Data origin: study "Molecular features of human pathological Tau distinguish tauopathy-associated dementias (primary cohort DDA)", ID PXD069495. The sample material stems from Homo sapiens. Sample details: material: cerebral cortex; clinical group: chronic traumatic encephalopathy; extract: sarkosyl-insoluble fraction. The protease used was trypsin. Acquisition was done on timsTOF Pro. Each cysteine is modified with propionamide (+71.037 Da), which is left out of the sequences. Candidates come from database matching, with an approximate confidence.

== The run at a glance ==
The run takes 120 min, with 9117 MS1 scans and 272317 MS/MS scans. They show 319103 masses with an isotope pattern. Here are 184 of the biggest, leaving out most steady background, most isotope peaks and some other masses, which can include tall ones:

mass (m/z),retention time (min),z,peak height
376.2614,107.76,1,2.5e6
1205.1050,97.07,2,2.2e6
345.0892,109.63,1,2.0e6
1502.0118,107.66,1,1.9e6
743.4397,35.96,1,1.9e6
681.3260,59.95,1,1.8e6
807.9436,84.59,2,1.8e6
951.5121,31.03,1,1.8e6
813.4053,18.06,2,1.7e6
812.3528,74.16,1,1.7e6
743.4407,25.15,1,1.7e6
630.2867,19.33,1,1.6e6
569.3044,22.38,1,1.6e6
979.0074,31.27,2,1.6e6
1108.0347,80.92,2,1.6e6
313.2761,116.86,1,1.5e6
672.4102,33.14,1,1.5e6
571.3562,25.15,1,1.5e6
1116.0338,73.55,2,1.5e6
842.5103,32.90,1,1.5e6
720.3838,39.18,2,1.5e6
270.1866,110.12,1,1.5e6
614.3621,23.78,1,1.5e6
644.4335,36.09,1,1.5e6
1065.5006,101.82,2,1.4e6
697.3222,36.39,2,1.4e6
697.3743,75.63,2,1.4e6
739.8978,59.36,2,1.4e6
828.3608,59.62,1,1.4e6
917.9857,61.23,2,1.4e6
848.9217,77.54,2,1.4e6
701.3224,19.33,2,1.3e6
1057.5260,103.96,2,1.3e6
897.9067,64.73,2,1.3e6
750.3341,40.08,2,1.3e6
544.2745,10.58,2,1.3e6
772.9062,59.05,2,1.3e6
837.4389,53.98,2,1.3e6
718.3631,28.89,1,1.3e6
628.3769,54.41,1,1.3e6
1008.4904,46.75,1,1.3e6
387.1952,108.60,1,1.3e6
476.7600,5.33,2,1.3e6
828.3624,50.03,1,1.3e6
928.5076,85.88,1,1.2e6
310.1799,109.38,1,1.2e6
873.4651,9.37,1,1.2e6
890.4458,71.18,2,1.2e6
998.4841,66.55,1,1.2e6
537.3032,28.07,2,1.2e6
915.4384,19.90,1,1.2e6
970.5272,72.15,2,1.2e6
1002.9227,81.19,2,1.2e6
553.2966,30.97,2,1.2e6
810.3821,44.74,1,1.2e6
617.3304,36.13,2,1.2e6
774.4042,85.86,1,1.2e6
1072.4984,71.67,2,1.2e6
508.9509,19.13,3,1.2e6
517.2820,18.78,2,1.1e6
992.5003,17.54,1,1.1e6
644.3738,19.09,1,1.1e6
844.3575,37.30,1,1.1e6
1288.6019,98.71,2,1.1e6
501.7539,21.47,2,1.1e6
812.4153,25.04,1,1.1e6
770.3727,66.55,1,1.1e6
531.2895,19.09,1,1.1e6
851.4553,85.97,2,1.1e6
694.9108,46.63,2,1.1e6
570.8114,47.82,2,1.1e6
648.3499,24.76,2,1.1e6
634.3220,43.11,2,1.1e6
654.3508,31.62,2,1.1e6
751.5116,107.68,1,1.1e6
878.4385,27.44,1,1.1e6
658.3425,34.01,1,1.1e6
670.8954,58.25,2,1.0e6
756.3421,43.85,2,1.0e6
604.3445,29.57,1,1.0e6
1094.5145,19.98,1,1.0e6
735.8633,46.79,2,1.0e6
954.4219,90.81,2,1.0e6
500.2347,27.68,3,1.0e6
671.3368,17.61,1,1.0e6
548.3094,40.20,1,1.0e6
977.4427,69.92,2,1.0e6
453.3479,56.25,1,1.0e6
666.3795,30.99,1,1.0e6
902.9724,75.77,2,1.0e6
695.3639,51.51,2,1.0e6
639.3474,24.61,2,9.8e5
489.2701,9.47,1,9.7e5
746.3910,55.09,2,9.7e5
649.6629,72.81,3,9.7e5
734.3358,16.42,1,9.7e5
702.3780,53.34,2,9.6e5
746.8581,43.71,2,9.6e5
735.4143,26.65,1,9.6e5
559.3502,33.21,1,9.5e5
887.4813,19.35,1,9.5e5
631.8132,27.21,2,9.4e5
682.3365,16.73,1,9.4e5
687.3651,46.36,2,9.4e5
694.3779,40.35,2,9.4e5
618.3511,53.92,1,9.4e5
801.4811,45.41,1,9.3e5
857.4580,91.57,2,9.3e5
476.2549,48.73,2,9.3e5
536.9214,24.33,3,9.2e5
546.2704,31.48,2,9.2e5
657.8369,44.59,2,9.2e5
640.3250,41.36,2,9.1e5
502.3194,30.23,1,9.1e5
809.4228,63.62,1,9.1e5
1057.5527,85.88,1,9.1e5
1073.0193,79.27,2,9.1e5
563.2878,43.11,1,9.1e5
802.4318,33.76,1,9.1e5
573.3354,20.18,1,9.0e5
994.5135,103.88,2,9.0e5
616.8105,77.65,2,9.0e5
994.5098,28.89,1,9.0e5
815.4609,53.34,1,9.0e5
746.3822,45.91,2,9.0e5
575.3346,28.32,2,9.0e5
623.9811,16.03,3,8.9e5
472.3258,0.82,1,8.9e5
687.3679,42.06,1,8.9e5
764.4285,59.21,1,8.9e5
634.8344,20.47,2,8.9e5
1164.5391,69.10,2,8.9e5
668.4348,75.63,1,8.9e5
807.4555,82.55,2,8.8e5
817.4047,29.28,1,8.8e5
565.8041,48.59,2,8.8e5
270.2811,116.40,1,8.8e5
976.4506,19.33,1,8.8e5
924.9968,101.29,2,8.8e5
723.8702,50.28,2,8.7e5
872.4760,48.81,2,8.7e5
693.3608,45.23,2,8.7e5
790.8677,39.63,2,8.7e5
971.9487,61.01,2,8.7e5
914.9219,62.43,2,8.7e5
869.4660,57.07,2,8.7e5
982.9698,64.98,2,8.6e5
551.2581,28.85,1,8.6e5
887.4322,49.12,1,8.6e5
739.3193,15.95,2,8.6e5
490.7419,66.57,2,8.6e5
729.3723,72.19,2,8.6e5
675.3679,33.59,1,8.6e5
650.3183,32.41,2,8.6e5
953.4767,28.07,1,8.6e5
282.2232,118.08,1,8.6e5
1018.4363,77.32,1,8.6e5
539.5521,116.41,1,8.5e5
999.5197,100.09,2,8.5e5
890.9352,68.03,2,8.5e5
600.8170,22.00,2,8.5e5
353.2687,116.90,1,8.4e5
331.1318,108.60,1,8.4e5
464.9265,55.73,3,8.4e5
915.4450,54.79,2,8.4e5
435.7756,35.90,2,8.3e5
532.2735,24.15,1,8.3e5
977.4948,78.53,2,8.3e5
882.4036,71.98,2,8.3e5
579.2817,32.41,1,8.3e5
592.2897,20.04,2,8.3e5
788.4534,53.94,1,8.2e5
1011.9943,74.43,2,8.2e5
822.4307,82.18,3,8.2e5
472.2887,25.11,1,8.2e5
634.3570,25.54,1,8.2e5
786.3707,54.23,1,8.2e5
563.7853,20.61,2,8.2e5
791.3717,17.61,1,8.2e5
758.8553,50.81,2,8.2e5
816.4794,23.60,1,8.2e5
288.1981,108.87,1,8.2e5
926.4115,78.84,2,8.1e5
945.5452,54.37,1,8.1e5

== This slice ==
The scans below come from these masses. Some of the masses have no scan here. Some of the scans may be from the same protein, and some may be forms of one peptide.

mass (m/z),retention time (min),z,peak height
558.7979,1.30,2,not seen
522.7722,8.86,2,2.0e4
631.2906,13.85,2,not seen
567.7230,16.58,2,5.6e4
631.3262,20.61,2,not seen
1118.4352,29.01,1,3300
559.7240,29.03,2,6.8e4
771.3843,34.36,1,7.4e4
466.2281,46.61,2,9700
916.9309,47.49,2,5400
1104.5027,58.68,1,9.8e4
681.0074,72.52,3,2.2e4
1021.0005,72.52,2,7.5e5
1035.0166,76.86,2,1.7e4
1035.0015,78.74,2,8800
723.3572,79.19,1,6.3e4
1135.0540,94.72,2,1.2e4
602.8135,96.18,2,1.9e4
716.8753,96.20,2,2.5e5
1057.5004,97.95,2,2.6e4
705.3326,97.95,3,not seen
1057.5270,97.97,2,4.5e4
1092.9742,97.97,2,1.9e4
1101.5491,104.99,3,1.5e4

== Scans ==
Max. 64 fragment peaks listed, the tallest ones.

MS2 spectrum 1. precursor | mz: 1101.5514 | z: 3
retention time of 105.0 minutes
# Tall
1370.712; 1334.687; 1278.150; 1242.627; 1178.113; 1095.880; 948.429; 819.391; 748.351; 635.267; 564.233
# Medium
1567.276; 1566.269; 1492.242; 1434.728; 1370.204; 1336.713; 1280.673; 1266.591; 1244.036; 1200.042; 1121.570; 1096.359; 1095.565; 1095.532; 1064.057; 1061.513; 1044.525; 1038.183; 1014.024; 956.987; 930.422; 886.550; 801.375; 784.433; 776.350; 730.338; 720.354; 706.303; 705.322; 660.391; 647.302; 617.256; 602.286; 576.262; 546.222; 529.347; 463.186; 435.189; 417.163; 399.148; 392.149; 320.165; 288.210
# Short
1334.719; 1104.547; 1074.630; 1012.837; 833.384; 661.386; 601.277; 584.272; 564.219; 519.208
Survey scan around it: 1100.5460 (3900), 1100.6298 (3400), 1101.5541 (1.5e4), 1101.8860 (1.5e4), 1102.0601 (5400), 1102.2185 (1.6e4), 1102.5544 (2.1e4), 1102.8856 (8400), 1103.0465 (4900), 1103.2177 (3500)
Best hit: TAFDEAIAELDTLSEESYKDSTLIMQLLR
Confidence: 99%
Source protein: 14-3-3 protein zeta/delta (YWHAZ, P63104)
Labelled peaks:
320.165: b3
435.189: b4
463.186: internal-AFDE
529.347: y4
546.222: b5-H2O
564.233: b5
617.256: b6-H2O
635.267: b6
660.391: y5
720.354: a7
730.338: b7-H2O
748.351: b7
784.433: y13²⁺
801.375: b8-H2O
819.391: b8
886.550: y7
930.422: b9-H2O
948.429: b9
956.987: y16²⁺
1061.513: b10
1064.057: y18²⁺
1074.630: y9
1095.532: parent-H2O³⁺
1095.880: parent-NH3³⁺
1121.570: y19²⁺
1178.113: y20²⁺
1200.042: b22-H2O²⁺
1242.627: y21²⁺
1278.150: y22²⁺
1334.687: y23²⁺
1370.204: y24²⁺
1434.728: y25²⁺
1492.242: y26²⁺

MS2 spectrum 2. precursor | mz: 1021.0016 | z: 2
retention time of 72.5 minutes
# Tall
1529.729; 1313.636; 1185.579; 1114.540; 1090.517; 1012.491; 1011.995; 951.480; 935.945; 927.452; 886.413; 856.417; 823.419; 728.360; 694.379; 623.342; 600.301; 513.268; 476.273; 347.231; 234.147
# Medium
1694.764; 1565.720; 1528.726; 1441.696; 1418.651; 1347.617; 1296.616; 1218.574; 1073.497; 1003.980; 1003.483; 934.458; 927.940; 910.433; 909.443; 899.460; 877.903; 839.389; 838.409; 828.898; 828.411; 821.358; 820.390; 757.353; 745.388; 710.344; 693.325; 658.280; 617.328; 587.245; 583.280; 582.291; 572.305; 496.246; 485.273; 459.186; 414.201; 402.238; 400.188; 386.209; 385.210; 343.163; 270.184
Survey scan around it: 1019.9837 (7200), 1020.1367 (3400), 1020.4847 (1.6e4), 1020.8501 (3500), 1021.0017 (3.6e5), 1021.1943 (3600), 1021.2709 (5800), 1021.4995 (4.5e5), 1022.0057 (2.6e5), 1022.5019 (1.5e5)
Best hit: GIVDQSQQAYQEAFEISK
Confidence: 99%
Source protein: 14-3-3 protein zeta/delta (YWHAZ, P63104)
Labelled peaks:
234.147: y2
270.184: b3
343.163: internal-VDQ
347.231: y3
385.210: b4
459.186: internal-DQSQ
476.273: y4
485.273: a5
496.246: b5-NH3
513.268: b5
572.305: a6
582.291: b6-H2O
583.280: b6-NH3
600.301: b6
623.342: y5
694.379: y6
710.344: b7-H2O
728.360: b7
820.390: y14-NH3²⁺
823.419: y7
828.898: y14²⁺
838.409: b8-H2O
839.389: b8-NH3
856.417: b8
877.903: y15-NH3²⁺
886.413: y15²⁺
899.460: a9
909.443: b9-H2O
910.433: b9-NH3
927.452: b9
934.458: y8-NH3
935.945: y16²⁺
951.480: y8
1011.995: parent-H2O²⁺
1012.491: parent-NH3²⁺
1073.497: b10-NH3
1090.517: b10
1114.540: y9
1185.579: y10
1218.574: b11
1296.616: y11-NH3
1313.636: y11
1347.617: b12
1418.651: b13
1441.696: y12
1528.726: y13
1529.729: y13 iso1
1565.720: b14
1694.764: b15

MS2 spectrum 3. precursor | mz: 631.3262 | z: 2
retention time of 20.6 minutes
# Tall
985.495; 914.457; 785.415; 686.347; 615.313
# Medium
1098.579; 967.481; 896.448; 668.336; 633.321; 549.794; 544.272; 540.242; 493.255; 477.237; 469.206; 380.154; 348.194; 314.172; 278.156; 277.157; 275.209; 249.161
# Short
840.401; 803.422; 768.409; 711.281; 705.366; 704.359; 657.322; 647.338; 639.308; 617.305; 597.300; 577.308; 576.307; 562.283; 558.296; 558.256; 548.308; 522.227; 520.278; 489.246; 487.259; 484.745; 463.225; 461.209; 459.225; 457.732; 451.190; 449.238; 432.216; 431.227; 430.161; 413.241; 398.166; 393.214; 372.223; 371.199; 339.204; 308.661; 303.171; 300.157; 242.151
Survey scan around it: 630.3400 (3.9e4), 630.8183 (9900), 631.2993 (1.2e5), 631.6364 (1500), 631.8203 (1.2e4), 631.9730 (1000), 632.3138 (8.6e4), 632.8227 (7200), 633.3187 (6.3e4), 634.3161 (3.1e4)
Best hit: YLAEVAAGDD[Dehydrated]KK
Confidence: 65%
Lower-ranked matches: YLAEVAAGD[Dehydrated]DKK, probability 25%
Localization is not certain.
Source protein: 14-3-3 protein zeta/delta (YWHAZ, P63104)
Labelled peaks under the best match:
242.151: internal-VAA
249.161: a2
275.209: y2
277.157: b2
300.157: internal-AEV
314.172: internal-LAE
348.194: b3
372.223: y3
393.214: y8²⁺
398.166: internal-GDD[Dehydrated]K
413.241: internal-LAEV
449.238: a4
457.732: y9²⁺
459.225: b4-H2O
477.237: b4
484.745: y10-NH3²⁺
487.259: y4
493.255: y10²⁺
544.272: y5
548.308: a5
549.794: y11²⁺
558.296: b5-H2O
576.307: b5
597.300: y6-H2O
615.313: y6
647.338: b6
668.336: y7-H2O
686.347: y7
785.415: y8
896.448: y9-H2O
914.457: y9
967.481: y10-H2O
985.495: y10
1098.579: y11

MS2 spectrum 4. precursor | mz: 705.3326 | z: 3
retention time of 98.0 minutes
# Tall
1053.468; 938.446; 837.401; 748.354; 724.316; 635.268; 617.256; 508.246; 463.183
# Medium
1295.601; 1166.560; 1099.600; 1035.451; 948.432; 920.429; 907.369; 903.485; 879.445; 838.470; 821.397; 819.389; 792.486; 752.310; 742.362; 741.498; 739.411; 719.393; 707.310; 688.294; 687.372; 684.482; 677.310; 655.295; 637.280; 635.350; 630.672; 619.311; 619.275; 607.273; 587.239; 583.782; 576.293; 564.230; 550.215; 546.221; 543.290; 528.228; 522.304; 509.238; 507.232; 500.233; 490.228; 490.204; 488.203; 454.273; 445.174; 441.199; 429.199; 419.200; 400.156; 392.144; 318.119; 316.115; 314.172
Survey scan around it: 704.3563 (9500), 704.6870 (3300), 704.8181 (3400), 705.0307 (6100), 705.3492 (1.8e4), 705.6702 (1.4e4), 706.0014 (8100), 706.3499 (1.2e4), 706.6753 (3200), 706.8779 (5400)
Against scan 1, this peptide measures about 1188.66 Da lighter. The peaks in common include scan 1's b5, b6, b7, b8 and b9. Moved by the same mass, divided by the ion's charge: scan 1's y20²⁺ to 583.782 (y10²⁺ here).
Best hit: TAFDEAIAELDTLSEES[Dehydrated]YK
Confidence: 50%
Lower-ranked matches: TAFDEAIAELDTLSEE[Dehydrated]SYK, probability 35%; something unlisted, probability 15%
Localization is not certain.
Source protein: 14-3-3 protein zeta/delta (YWHAZ, P63104)
Labelled peaks under the best match:
314.172: internal-EAI
316.115: internal-DEA
392.144: internal-FDE
419.200: y7²⁺
429.199: internal-DEAI
463.183: internal-AFDE
490.228: y4-H2O
508.246: y4
546.221: b5-H2O
564.230: b5
583.782: y10²⁺
607.273: a6
617.256: b6-H2O
619.275: y5-H2O
635.268: b6
637.280: y5
724.316: y6
748.354: b7
819.389: b8
837.401: y7
920.429: y8-H2O
938.446: y8
948.432: b9
1053.468: y9
1166.560: y10
1295.601: y11

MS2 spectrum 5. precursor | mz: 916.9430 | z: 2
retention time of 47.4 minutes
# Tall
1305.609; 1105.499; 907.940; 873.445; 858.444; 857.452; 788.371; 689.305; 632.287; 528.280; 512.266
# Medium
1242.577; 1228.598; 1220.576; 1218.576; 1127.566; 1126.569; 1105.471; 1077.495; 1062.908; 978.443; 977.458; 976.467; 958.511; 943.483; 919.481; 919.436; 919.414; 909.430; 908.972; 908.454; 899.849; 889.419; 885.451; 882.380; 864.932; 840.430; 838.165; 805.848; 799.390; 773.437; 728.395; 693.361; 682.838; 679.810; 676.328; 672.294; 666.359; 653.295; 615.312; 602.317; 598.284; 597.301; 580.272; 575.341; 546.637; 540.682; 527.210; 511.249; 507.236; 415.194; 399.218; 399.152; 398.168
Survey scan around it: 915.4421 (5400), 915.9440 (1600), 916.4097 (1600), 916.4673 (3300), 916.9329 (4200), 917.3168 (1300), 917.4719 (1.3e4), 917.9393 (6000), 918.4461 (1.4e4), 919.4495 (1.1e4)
Best hit: QASQLSLESTVGPCGER
Confidence: 99%
Source protein: Regulating synaptic membrane exocytosis protein 4 (RIMS4, Q9H426)
Labelled peaks:
398.168: b4-NH3
415.194: b4
511.249: b5-NH3
528.280: b5
597.301: b6-H2O
598.284: b6-NH3
615.312: b6
632.287: y5
689.305: y6
728.395: b7
788.371: y7
857.452: b8
889.419: y8
907.940: parent-H2O²⁺
976.467: y9
1105.499: y10
1126.569: b11-H2O
1127.566: b11-NH3
1218.576: y11
1305.609: y12

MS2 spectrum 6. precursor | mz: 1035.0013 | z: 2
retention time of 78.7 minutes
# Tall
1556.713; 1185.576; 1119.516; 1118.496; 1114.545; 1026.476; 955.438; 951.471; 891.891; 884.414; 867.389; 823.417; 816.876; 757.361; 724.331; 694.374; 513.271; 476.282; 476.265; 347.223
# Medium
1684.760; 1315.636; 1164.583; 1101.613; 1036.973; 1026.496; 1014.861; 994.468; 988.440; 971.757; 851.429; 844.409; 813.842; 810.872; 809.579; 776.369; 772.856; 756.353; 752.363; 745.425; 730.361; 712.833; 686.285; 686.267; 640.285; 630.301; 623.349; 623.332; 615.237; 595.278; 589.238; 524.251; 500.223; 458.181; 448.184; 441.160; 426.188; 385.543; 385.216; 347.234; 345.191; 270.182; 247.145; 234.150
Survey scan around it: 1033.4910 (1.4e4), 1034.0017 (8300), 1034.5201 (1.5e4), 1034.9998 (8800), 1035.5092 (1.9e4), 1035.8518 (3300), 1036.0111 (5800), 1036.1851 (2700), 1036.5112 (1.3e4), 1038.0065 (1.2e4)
Against scan 2, the neutral mass is about 28.00 Da heavier. Recurring here: that scan's y3, y4, y5, y6, y7, y8, y9 and y10. Moved by the same mass: scan 2's b7 to 756.353, b8 to 884.414, b9 to 955.438, b10 to 1118.496, y13 to 1556.713.
Best hit: GIVDQS[Formyl]QQAYQEAFEISK
Confidence: 90%
Source protein: 14-3-3 protein zeta/delta (YWHAZ, P63104)
Labelled peaks:
270.182: b3
347.234: y3
385.216: b4
476.265: y4
513.271: b5
623.332: y5
694.374: y6
712.833: y12-NH3²⁺
756.353: b7
823.417: y7
867.389: b8-NH3
884.414: b8
891.891: y15-NH3²⁺
951.471: y8
955.438: b9
1026.476: parent-NH3²⁺
1114.545: y9
1118.496: b10
1185.576: y10
1556.713: y13
1684.760: y14

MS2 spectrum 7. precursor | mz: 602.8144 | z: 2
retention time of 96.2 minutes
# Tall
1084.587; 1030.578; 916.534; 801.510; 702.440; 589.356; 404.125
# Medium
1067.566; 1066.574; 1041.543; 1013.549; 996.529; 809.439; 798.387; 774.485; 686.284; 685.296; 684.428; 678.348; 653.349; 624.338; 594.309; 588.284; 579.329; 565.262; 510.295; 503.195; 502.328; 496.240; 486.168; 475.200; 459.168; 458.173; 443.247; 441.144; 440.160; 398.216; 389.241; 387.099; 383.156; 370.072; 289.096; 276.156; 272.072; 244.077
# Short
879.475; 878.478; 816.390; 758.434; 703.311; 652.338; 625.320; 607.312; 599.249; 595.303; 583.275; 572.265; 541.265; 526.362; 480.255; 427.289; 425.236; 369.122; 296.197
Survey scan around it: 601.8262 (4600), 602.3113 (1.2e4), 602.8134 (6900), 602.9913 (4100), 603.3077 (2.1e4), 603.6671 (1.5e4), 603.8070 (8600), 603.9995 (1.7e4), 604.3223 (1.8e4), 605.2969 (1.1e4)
Best hit: CNDVLSLLEK
Confidence: 99%
Source protein: 14-3-3 protein zeta/delta (YWHAZ, P63104)
Labelled peaks:
272.072: b2-NH3
276.156: y2
289.096: b2
387.099: b3-NH3
389.241: y3
404.125: b3
475.200: a4
486.168: b4-NH3
502.328: y4
503.195: b4
589.356: y5
594.309: parent-NH3²⁺
599.249: b5-NH3
684.428: y6-H2O
685.296: b6-H2O
686.284: b6-NH3
702.440: y6
703.311: b6
798.387: b7-H2O
801.510: y7
816.390: b7
916.534: y8
1013.549: y9-NH3
1030.578: y9

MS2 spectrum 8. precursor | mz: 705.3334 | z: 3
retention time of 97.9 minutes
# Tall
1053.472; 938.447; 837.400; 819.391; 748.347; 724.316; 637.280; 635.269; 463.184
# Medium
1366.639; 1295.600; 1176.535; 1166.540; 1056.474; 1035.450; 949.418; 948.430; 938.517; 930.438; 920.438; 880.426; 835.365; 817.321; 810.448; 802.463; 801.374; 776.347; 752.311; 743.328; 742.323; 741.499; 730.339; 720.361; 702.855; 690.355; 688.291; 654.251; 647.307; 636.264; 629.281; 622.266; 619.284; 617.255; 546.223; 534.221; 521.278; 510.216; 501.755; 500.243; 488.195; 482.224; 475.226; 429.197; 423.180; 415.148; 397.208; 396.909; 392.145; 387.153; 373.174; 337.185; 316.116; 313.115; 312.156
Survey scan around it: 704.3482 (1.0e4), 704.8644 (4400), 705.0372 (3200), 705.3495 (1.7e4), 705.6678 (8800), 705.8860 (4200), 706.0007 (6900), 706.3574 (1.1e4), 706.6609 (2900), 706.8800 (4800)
Best hit: TAFDEAIAELDTLSEE[Dehydrated]SYK
Confidence: 45%
Lower-ranked matches: TAFDEAIAELDTLSE[Dehydrated]ESYK, probability 45%; something unlisted, probability 10%
Localization is not certain.
Source protein: 14-3-3 protein zeta/delta (YWHAZ, P63104)
Labelled peaks under the best match:
316.116: internal-DEA
392.145: internal-FDE
397.208: y3
415.148: internal-SEE[Dehydrated]S
429.197: internal-DEAI
463.184: internal-AFDE
546.223: b5-H2O
617.255: b6-H2O
635.269: b6
637.280: y5
724.316: y6
730.339: b7-H2O
748.347: b7
801.374: b8-H2O
819.391: b8
837.400: y7
920.438: y8-H2O
938.447: y8
948.430: b9
1035.450: y9-H2O
1053.472: y9
1166.540: y10
1176.535: b11
1295.600: y11
1366.639: y12

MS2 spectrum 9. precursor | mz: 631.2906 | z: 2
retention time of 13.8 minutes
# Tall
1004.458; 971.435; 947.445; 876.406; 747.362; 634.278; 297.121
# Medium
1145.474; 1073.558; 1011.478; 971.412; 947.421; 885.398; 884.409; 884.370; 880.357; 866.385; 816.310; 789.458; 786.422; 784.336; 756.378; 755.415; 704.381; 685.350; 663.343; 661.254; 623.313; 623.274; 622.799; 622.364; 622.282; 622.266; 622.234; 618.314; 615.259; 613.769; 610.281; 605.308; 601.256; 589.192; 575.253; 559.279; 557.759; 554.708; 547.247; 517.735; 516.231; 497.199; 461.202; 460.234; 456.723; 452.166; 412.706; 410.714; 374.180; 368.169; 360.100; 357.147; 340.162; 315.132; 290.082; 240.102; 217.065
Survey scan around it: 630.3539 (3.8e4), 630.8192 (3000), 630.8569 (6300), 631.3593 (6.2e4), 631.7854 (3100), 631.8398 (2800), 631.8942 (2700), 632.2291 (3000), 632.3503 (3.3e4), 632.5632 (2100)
Best hit: EQGAELSNEER
Confidence: 99%
Source protein: 14-3-3 protein zeta/delta (YWHAZ, P63104) (or a close relative)
Labelled peaks:
240.102: b2-H2O
297.121: b3-H2O
315.132: b3
374.180: y6²⁺
497.199: b5-H2O
547.247: y4
557.759: y10-H2O²⁺
610.281: b6-H2O
622.282: parent-H2O²⁺
634.278: y5
747.362: y6
876.406: y7
947.445: y8
1004.458: y9

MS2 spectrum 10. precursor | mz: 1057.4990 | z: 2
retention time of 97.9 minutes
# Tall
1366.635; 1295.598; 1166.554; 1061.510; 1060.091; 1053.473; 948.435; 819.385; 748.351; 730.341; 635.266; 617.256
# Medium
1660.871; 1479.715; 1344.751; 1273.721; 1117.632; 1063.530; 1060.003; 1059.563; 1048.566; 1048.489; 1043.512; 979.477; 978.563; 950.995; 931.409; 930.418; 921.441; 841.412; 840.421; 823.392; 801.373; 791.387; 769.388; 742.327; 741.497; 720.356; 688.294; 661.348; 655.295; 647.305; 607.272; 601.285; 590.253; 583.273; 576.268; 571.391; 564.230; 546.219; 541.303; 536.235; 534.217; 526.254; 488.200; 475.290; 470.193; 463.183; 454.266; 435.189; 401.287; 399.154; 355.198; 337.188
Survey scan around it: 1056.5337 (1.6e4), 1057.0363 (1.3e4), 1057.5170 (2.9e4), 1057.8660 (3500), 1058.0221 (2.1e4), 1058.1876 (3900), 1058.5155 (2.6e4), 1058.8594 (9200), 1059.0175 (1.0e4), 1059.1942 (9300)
Against scan 1, the neutral mass is about 1188.65 Da lighter. Recurring here: that scan's b4, b5, b6, b7, b8, b9 and b10.
Best hit: TAFDEAIAELDT[Dehydrated]LSEESYK
Confidence: 50%
Lower-ranked matches: TAFDEAIAELD[Dehydrated]TLSEESYK, probability 30%; something unlisted, probability 20%
Localization is not certain.
Source protein: 14-3-3 protein zeta/delta (YWHAZ, P63104), if the peptide is right
Labelled peaks under the best match:
435.189: b4
463.183: internal-AFDE
526.254: y4
536.235: a5
546.219: b5-H2O
564.230: b5
607.272: a6
617.256: b6-H2O
635.266: b6
655.295: y5
720.356: a7
730.341: b7-H2O
742.327: y6
748.351: b7
801.373: b8-H2O
819.385: b8
930.418: b9-H2O
948.435: b9
1043.512: b10-H2O
1048.489: parent-H2O²⁺
1053.473: y9
1061.510: b10
1166.554: y10
1295.598: y11
1366.635: y12
1479.715: y13

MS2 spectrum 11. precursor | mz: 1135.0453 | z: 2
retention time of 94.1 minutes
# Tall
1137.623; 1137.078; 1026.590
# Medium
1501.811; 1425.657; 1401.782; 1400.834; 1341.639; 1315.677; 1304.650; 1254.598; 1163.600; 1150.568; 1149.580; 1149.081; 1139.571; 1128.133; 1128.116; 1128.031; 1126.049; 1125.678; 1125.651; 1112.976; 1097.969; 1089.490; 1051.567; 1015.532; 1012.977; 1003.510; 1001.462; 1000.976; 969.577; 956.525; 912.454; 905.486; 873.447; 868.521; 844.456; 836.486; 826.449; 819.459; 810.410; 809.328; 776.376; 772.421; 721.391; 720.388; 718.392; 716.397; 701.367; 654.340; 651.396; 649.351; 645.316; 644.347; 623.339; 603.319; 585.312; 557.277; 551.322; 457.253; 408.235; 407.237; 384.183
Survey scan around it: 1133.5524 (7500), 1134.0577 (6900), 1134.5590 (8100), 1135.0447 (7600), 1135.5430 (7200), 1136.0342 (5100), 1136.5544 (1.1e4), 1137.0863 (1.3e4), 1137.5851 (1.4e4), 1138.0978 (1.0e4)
Best hit: LGDGLFLQCCEEVAELYPK
Confidence: 90%
Source protein: Isocitrate dehydrogenase [NAD] subunit beta, mitochondrial (IDH3B, O43837)
Labelled peaks:
585.312: b6-H2O
603.319: b6
649.351: y5
716.397: b7
720.388: y6
819.459: y7
826.449: b8-H2O
844.456: b8
1001.462: b9-NH3
1126.049: parent-H2O²⁺
1425.657: y11

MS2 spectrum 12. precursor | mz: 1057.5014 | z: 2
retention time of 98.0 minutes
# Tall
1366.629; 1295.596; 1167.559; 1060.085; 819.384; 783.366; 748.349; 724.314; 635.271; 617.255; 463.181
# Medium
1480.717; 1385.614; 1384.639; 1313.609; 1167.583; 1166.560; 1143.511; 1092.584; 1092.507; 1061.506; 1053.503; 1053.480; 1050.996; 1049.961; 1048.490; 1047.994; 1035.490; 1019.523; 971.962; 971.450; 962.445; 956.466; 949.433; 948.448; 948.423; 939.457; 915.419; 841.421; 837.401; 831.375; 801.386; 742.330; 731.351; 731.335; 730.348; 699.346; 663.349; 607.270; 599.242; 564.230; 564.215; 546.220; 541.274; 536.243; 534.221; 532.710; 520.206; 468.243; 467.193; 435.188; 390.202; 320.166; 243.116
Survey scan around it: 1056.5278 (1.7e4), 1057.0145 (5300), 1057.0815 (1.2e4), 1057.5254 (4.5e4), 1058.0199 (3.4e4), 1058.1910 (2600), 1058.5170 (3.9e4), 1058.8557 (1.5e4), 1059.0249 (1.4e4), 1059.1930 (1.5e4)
Best hit: TAFDEAIAELDTLSEES[Dehydrated]YK
Confidence: 30%
Lower-ranked matches: TAFDEAIAELDTLSE[Dehydrated]ESYK, probability 20%; TAFDEAIAELDTLSEE[Dehydrated]SYK, probability 20%; TAFDEAIAELDTLS[Dehydrated]EESYK, probability 10%; something unlisted, probability 20%
Localization is not certain.
Source protein: 14-3-3 protein zeta/delta (YWHAZ, P63104)
Labelled peaks under the best match:
320.166: b3
435.188: b4
463.181: internal-AFDE
546.220: b5-H2O
564.230: b5
607.270: a6
617.255: b6-H2O
635.271: b6
724.314: y6
730.348: b7-H2O
731.351: y13-H2O²⁺
748.349: b7
801.386: b8-H2O
819.384: b8
837.401: y7
948.423: b9
962.445: y17-H2O²⁺
971.450: y17²⁺
1048.490: parent-H2O²⁺
1053.480: y9
1061.506: b10
1166.560: y10
1295.596: y11
1366.629: y12

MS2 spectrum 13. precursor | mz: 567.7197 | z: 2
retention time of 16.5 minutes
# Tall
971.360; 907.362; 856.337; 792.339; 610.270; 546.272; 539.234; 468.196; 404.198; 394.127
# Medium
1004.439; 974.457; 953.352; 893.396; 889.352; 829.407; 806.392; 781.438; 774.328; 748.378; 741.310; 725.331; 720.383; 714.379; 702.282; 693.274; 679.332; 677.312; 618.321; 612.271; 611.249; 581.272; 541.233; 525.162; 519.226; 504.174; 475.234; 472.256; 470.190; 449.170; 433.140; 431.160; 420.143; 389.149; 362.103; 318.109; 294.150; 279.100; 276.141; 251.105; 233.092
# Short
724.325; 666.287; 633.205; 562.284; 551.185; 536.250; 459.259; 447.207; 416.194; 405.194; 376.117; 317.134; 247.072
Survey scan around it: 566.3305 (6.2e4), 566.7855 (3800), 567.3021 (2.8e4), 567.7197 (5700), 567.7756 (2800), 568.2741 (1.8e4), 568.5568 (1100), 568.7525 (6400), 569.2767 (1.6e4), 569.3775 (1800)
Best hit: YDDMAACM[Oxidation]K
Confidence: 99%
Source protein: 14-3-3 protein zeta/delta (YWHAZ, P63104)
Labelled peaks:
251.105: a2
279.100: b2
294.150: y2
362.103: internal-DDM
376.117: b3-H2O
389.149: internal-DMAA
394.127: b3
404.198: y3-CH4SO
433.140: internal-DDMA
468.196: y3
475.234: y4-CH4SO
525.162: b4
539.234: y4
546.272: y5-CH4SO
610.270: y5
677.312: y6-CH4SO
741.310: y6
792.339: y7-CH4SO
856.337: y7
907.362: y8-CH4SO
953.352: y8-H2O
971.360: y8

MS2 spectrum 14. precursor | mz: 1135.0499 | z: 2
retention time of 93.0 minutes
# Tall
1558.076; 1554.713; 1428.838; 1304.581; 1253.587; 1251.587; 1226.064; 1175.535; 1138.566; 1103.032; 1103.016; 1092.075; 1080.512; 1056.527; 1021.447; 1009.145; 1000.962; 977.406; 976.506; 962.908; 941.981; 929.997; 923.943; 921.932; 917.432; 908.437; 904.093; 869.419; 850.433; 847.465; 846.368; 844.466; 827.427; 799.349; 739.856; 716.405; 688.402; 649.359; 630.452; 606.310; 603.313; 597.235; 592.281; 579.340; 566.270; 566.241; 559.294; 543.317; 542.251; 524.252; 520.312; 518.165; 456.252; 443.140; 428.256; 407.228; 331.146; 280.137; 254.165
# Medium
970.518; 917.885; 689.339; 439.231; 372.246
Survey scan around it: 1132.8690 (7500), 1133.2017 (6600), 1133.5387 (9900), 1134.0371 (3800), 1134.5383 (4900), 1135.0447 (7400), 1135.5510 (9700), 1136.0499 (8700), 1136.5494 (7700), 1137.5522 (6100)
The same precursor as scan 11. Recurring here: scan 11's b6, b7, b8 and y5.
Best hit: LGDGLFLQCCEEVAELYPK
Confidence: 90%
Source protein: Isocitrate dehydrogenase [NAD] subunit beta, mitochondrial (IDH3B, O43837)
Labelled peaks:
407.228: y3
456.252: b5
520.312: y4
603.313: b6
649.359: y5
688.402: a7
716.405: b7
827.427: b8-NH3
844.466: b8
1175.535: b10-NH3
1251.587: y10
1304.581: b11-NH3

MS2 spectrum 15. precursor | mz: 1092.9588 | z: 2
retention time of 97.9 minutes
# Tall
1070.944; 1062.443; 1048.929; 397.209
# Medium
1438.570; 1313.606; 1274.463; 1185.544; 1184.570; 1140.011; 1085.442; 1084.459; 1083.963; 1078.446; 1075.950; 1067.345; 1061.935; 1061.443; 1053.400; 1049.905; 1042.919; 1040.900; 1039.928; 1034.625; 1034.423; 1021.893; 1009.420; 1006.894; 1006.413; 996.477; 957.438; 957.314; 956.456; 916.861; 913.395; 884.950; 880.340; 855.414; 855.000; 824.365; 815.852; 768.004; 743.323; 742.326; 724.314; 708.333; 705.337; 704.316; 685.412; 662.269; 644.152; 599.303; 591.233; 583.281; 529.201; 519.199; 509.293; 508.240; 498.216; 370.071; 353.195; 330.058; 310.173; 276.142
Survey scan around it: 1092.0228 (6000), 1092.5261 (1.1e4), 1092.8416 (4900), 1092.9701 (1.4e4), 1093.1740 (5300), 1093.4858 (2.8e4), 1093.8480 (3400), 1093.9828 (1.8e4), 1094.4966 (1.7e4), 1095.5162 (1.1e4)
Best hit: TAFDEAIAELDTLSEESYK, carrying an iron(III) ion in place of three protons (+52.911 Da) at an undetermined site
Confidence: 40%
Lower-ranked matches: something unlisted, probability 60%
Source protein: 14-3-3 protein zeta/delta (YWHAZ, P63104), if the peptide is right
Labelled peaks:
310.173: y2
397.209: y3
508.240: y4-H2O
724.314: y6-H2O
742.326: y6
855.414: y7
956.456: y8
1006.894: y17²⁺
1083.963: parent-H2O²⁺
1084.459: parent-NH3²⁺
1184.570: y10
1313.606: y11

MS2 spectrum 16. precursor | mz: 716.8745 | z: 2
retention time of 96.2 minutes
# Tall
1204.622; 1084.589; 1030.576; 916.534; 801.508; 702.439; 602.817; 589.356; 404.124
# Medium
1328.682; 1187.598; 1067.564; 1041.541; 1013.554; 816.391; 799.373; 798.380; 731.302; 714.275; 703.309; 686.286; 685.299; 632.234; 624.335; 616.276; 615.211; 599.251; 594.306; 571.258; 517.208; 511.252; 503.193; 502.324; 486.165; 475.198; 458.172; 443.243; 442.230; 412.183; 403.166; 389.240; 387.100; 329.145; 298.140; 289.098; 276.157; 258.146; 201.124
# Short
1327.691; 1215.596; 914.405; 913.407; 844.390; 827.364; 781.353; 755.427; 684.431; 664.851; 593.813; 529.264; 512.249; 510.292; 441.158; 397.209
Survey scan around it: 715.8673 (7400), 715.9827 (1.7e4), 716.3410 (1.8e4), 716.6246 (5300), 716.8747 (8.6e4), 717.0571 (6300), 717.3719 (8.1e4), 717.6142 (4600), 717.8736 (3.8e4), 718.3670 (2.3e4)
Relative to scan 7, the neutral mass is about 228.12 Da heavier. The peaks in common include scan 7's y2, y3, y4, y5, y6, y7, y8 and y9. Moved by the same mass: scan 7's b2 to 517.208 (b4 here), b3 to 632.234 (b5 here), b4 to 731.302 (b6 here).
Best hit: DICNDVLSLLEK
Confidence: 99%
Source protein: 14-3-3 protein zeta/delta (YWHAZ, P63104)
Labelled peaks:
201.124: a2
258.146: y2-H2O
276.157: y2
289.098: internal-CN
329.145: internal-NDV
389.240: y3
403.166: b3
404.124: internal-CND
442.230: internal-NDVL
502.324: y4
503.193: internal-CNDV
517.208: b4
589.356: y5
593.813: y10-H2O²⁺
594.306: y10-NH3²⁺
602.817: y10²⁺
615.211: b5-NH3
632.234: b5
684.431: y6-H2O
702.439: y6
703.309: a6
714.275: b6-NH3
731.302: b6
801.508: y7
816.391: a7
827.364: b7-NH3
844.390: b7
913.407: b8-H2O
914.405: b8-NH3
916.534: y8
1013.554: y9-NH3
1030.576: y9
1187.598: y10-NH3
1204.622: y10

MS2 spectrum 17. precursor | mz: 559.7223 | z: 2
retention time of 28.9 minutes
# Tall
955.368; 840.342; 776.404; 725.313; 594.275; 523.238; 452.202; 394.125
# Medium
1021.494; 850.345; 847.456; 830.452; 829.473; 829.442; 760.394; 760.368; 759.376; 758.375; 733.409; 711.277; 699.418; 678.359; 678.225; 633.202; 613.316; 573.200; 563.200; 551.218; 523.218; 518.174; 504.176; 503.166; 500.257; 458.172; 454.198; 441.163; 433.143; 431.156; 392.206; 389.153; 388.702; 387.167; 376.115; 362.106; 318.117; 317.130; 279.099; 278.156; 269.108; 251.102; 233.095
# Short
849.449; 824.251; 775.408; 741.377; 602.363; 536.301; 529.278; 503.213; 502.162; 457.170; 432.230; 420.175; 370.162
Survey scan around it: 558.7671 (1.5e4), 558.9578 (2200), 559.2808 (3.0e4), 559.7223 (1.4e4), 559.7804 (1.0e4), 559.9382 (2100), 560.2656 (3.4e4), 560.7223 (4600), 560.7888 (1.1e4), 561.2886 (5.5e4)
Against scan 13, the neutral mass is about 15.99 Da lighter. The peaks in common include scan 13's b2 and b3. Shifted by that mass: scan 13's y2 to 278.156, y3 to 452.202, y4 to 523.238, y5 to 594.275, y6 to 725.313.
Best hit: YDDMAACMK
Confidence: 99%
Source protein: 14-3-3 protein zeta/delta (YWHAZ, P63104)
Labelled peaks:
251.102: a2
278.156: y2
279.099: b2
317.130: internal-AAC
376.115: b3-H2O
394.125: b3
452.202: y3
523.238: y4
594.275: y5
725.313: y6
840.342: y7
955.368: y8

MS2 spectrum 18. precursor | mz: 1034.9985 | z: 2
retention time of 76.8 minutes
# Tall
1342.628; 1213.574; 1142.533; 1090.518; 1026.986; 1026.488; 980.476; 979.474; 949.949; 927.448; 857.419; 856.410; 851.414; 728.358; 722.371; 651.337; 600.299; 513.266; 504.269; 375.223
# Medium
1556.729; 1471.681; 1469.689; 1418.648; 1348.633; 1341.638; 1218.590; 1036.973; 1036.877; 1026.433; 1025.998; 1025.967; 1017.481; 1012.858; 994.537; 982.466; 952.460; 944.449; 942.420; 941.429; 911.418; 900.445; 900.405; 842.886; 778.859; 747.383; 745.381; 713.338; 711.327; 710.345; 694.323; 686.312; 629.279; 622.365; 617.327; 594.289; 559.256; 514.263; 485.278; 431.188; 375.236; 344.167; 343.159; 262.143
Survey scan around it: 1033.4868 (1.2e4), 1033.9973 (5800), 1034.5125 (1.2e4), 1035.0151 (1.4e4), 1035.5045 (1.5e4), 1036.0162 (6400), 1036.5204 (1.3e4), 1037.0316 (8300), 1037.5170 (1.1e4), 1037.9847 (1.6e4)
Relative to scan 2, this peptide measures about 27.99 Da heavier. Shared peaks include that scan's b5, b6, b7, b8, b9, b10, b11 and b13. Moved by the same mass: scan 2's y2 to 262.143, y3 to 375.223, y4 to 504.269, y5 to 651.337, y6 to 722.371.
Best hit: GIVDQSQQAYQEAFEIS[Formyl]K
Confidence: 90%
Source protein: 14-3-3 protein zeta/delta (YWHAZ, P63104)
Labelled peaks:
262.143: y2
343.159: internal-VDQ
375.223: y3
504.269: y4
513.266: b5
600.299: b6
651.337: y5
710.345: b7-H2O
711.327: b7-NH3
722.371: y6
728.358: b7
778.859: y13²⁺
842.886: y14²⁺
851.414: y7
856.410: b8
857.419: b8 iso1
900.405: y15²⁺
927.448: b9
941.429: y16-NH3²⁺
949.949: y16²⁺
979.474: y8
1025.998: parent-H2O²⁺
1026.488: parent-NH3²⁺
1026.986: parent-NH3²⁺ iso1
1090.518: b10
1142.533: y9
1213.574: y10
1218.590: b11
1341.638: y11
1418.648: b13
1469.689: y12
1556.729: y13

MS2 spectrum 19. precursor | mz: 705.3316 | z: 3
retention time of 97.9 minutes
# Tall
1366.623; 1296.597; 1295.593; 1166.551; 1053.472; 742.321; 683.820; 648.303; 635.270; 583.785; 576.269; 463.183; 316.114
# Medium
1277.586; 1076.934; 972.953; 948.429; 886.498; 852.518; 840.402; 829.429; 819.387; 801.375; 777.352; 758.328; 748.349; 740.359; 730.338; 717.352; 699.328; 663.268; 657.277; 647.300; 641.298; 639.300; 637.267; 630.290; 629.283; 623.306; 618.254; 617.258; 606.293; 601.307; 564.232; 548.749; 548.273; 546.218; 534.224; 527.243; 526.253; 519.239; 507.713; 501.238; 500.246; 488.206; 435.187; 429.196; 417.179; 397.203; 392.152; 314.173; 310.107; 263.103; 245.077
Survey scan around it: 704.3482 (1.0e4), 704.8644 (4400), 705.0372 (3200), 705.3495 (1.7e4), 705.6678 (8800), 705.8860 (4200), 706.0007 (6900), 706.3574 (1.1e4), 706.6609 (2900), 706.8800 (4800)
Compared with scan 1, the neutral mass is about 1188.66 Da lighter. The peaks in common include scan 1's b4, b5, b6, b7, b8 and b9. Shifted by that mass, divided by the ion's charge: scan 1's y19²⁺ to 527.243 (y9²⁺ here), y20²⁺ to 583.785 (y10²⁺ here), y21²⁺ to 648.303 (y11²⁺ here), y22²⁺ to 683.820 (y12²⁺ here), y23²⁺ to 740.359 (y13²⁺ here).
Best hit: TAFDEAIAELDT[Dehydrated]LSEESYK
Confidence: 55%
Lower-ranked matches: TAFDEAIAELD[Dehydrated]TLSEESYK, probability 35%
Localization is not certain.
Source protein: 14-3-3 protein zeta/delta (YWHAZ, P63104)
Labelled peaks under the best match:
245.077: internal-DE
263.103: internal-FD
314.173: internal-EAI
316.114: internal-DEA
397.203: y3
417.179: b4-H2O
429.196: internal-DEAI
435.187: b4
463.183: internal-AFDE
526.253: y4
527.243: y9²⁺
546.218: b5-H2O
564.232: b5
583.785: y10²⁺
617.258: b6-H2O
635.270: b6
639.300: y11-H2O²⁺
648.303: y11²⁺
683.820: y12²⁺
699.328: parent-H2O³⁺
730.338: b7-H2O
740.359: y13²⁺
742.321: y6
748.349: b7
801.375: b8-H2O
819.387: b8
840.402: y15²⁺
948.429: b9
1053.472: y9
1166.551: y10
1277.586: y11-H2O
1295.593: y11
1296.597: y11 iso1
1366.623: y12

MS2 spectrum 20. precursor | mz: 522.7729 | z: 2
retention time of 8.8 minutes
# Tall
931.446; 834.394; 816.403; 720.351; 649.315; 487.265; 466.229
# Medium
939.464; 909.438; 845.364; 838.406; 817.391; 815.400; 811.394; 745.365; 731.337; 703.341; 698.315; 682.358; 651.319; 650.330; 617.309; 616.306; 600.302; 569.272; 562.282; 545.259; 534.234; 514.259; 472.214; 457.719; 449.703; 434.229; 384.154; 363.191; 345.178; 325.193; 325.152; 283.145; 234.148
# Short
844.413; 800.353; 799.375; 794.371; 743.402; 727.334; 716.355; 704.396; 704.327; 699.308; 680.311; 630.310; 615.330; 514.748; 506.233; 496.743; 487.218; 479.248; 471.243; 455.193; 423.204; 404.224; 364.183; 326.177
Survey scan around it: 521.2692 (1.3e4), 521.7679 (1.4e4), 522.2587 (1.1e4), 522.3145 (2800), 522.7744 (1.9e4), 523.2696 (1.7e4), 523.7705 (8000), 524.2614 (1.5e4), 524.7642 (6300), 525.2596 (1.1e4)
Best hit: IPNASQAESK
Confidence: 99%
Source protein: 14-3-3 protein zeta/delta (YWHAZ, P63104)
Labelled peaks:
234.148: y2
325.193: b3
345.178: y3-H2O
363.191: y3
434.229: y4
457.719: y9-NH3²⁺
466.229: y9²⁺
514.259: parent-NH3²⁺
545.259: y5-NH3
562.282: y5
569.272: internal-PNASQA
649.315: y6
682.358: b7
720.351: y7
794.371: b8-NH3
811.394: b8
834.394: y8
931.446: y9

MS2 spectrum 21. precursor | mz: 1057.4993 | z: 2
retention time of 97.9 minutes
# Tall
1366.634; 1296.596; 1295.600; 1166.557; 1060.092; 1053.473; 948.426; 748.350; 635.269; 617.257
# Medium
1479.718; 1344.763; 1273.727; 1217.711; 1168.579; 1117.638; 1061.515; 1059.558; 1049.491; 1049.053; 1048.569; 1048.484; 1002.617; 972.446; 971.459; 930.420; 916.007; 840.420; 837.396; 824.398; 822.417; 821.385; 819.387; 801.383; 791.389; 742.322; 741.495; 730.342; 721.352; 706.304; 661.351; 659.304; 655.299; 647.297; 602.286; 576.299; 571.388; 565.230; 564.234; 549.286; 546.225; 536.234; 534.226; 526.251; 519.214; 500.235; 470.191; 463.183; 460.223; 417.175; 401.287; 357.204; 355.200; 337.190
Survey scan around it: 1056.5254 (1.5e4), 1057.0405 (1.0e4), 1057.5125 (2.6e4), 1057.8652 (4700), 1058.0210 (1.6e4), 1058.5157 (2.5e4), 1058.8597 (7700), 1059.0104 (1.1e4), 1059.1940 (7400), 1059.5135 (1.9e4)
Best hit: TAFDEAIAELDTLSE[Dehydrated]ESYK
Confidence: 40%
Lower-ranked matches: TAFDEAIAELDT[Dehydrated]LSEESYK, probability 15%; TAFDEAIAELDTLS[Dehydrated]EESYK, probability 15%; TAFDEAIAELD[Dehydrated]TLSEESYK, probability 10%; something unlisted, probability 20%
Localization is not certain.
Source protein: 14-3-3 protein zeta/delta (YWHAZ, P63104), if the peptide is right
Labelled peaks under the best match:
417.175: b4-H2O
463.183: internal-AFDE
526.251: y4
536.234: a5
546.225: b5-H2O
564.234: b5
617.257: b6-H2O
635.269: b6
706.304: y6-H2O
730.342: b7-H2O
748.350: b7
791.389: a8
801.383: b8-H2O
819.387: b8
837.396: y7
930.420: b9-H2O
948.426: b9
971.459: y17²⁺
1048.484: parent-H2O²⁺
1053.473: y9
1061.515: b10
1166.557: y10
1295.600: y11
1296.596: y11 iso1
1366.634: y12
1479.718: y13

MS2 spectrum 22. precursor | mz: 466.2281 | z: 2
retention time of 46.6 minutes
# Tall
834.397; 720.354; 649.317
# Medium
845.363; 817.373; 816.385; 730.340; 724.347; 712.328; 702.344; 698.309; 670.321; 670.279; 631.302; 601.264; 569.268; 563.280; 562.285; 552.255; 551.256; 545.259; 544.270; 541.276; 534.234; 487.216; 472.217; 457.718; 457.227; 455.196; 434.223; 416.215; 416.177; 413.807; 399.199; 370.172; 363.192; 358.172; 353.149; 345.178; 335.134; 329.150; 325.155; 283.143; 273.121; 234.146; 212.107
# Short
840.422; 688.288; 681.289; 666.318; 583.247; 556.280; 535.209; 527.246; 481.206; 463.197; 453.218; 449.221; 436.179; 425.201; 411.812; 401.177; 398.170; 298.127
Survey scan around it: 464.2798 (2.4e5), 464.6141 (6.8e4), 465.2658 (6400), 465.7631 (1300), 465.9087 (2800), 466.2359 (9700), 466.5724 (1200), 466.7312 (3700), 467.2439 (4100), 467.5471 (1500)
Relative to scan 20, the neutral mass is about 113.09 Da lighter. The peaks in common include that scan's y2, y3, y4, y5, y6, y7 and y8. Moved by the same mass: that scan's b3 to 212.107 (b2 here), b7 to 569.268 (b6 here), b8 to 698.309 (b7 here).
Best hit: PNASQAESK
Confidence: 99%
Source protein: 14-3-3 protein zeta/delta (YWHAZ, P63104)
Labelled peaks:
212.107: b2
234.146: y2
273.121: internal-NAS
283.143: b3
325.155: y6²⁺
345.178: y3-H2O
353.149: b4-NH3
358.172: internal-ASQA
363.192: y3
370.172: b4
401.177: internal-NASQ
416.177: internal-SQAE
416.215: y4-H2O
434.223: y4
457.227: parent-H2O²⁺
457.718: parent-NH3²⁺
481.206: b5-NH3
541.276: a6
544.270: y5-H2O
545.259: y5-NH3
551.256: b6-H2O
562.285: y5
569.268: b6
631.302: y6-H2O
649.317: y6
670.321: a7
681.289: b7-NH3
698.309: b7
702.344: y7-H2O
720.354: y7
816.385: y8-H2O
817.373: y8-NH3
834.397: y8

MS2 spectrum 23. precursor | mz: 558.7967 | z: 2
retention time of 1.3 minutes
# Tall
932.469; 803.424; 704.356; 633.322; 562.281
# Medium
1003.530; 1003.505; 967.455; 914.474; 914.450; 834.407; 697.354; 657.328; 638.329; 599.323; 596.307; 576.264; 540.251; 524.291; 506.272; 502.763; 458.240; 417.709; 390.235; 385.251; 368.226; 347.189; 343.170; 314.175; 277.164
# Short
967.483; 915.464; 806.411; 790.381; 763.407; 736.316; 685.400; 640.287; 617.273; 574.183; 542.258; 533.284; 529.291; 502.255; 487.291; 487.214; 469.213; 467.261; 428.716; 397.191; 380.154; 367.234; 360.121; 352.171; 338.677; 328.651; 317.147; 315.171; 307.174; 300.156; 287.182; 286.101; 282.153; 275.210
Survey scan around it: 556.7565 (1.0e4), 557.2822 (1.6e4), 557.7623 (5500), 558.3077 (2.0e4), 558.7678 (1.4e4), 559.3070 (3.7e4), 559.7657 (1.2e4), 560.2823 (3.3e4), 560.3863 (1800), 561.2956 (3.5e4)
Best hit: LAEVAAGDDKK
Confidence: 99%
Source protein: 14-3-3 protein zeta/delta (YWHAZ, P63104)
Labelled peaks:
275.210: y2
300.156: internal-AEV
314.175: b3
390.235: y3
502.255: y10²⁺
562.281: y5
633.322: y6
704.356: y7
803.424: y8
914.450: y9-H2O
932.469: y9
1003.505: y10

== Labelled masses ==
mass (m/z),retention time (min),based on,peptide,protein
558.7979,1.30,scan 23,LAEVAAGDDKK,YWHAZ
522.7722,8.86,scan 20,IPNASQAESK,YWHAZ
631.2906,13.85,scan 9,EQGAELSNEER,YWHAZ (or a close relative)
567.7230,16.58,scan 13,YDDMAACM[Oxidation]K,YWHAZ
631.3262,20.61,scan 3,YLAEVAAGDD[Dehydrated]KK (site uncertain),YWHAZ
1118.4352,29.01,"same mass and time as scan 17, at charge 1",YDDMAACMK,YWHAZ
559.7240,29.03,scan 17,YDDMAACMK,YWHAZ
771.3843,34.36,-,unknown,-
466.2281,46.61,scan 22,PNASQAESK,YWHAZ
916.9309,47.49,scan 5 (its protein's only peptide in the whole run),QASQLSLESTVGPCGER,RIMS4 (rests on one peptide)
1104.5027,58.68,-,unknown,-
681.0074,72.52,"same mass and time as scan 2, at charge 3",GIVDQSQQAYQEAFEISK,YWHAZ
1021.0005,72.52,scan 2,GIVDQSQQAYQEAFEISK,YWHAZ
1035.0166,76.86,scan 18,GIVDQSQQAYQEAFEIS[Formyl]K,YWHAZ
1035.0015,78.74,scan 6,GIVDQS[Formyl]QQAYQEAFEISK,YWHAZ
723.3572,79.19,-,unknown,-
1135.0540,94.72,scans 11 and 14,LGDGLFLQCCEEVAELYPK,IDH3B
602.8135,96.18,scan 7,CNDVLSLLEK,YWHAZ
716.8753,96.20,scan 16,DICNDVLSLLEK,YWHAZ
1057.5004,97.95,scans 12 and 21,TAFDEAIAELDTLSE[Dehydrated]ESYK (only a guess),"YWHAZ, if the peptide is right"
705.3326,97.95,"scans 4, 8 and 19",TAFDEAIAELDT[Dehydrated]LSEESYK (site uncertain),YWHAZ
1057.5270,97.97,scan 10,TAFDEAIAELDT[Dehydrated]LSEESYK (uncertain),"YWHAZ, if the peptide is right"
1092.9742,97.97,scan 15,"TAFDEAIAELDTLSEESYK and an iron(III) ion in place of three protons (+52.911 Da), position not fixed by the fragments (only a guess)","YWHAZ, if the peptide is right"
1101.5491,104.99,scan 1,TAFDEAIAELDTLSEESYKDSTLIMQLLR,YWHAZ

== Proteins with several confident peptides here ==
- Scans 1, 2, 3, 4, 6, 7, 8, 9, 12, 13, 16, 17, 18, 19, 20, 22 and 23: 11 peptides of 14-3-3 protein zeta/delta (YWHAZ, P63104). These scans cover residues 19-27, 31-41, 92-103, 106-115, 128-157 and 194-222 of its 245 residues. 1 of the peptides could also come from a close relative. Scans 10, 15 and 21 may belong here too.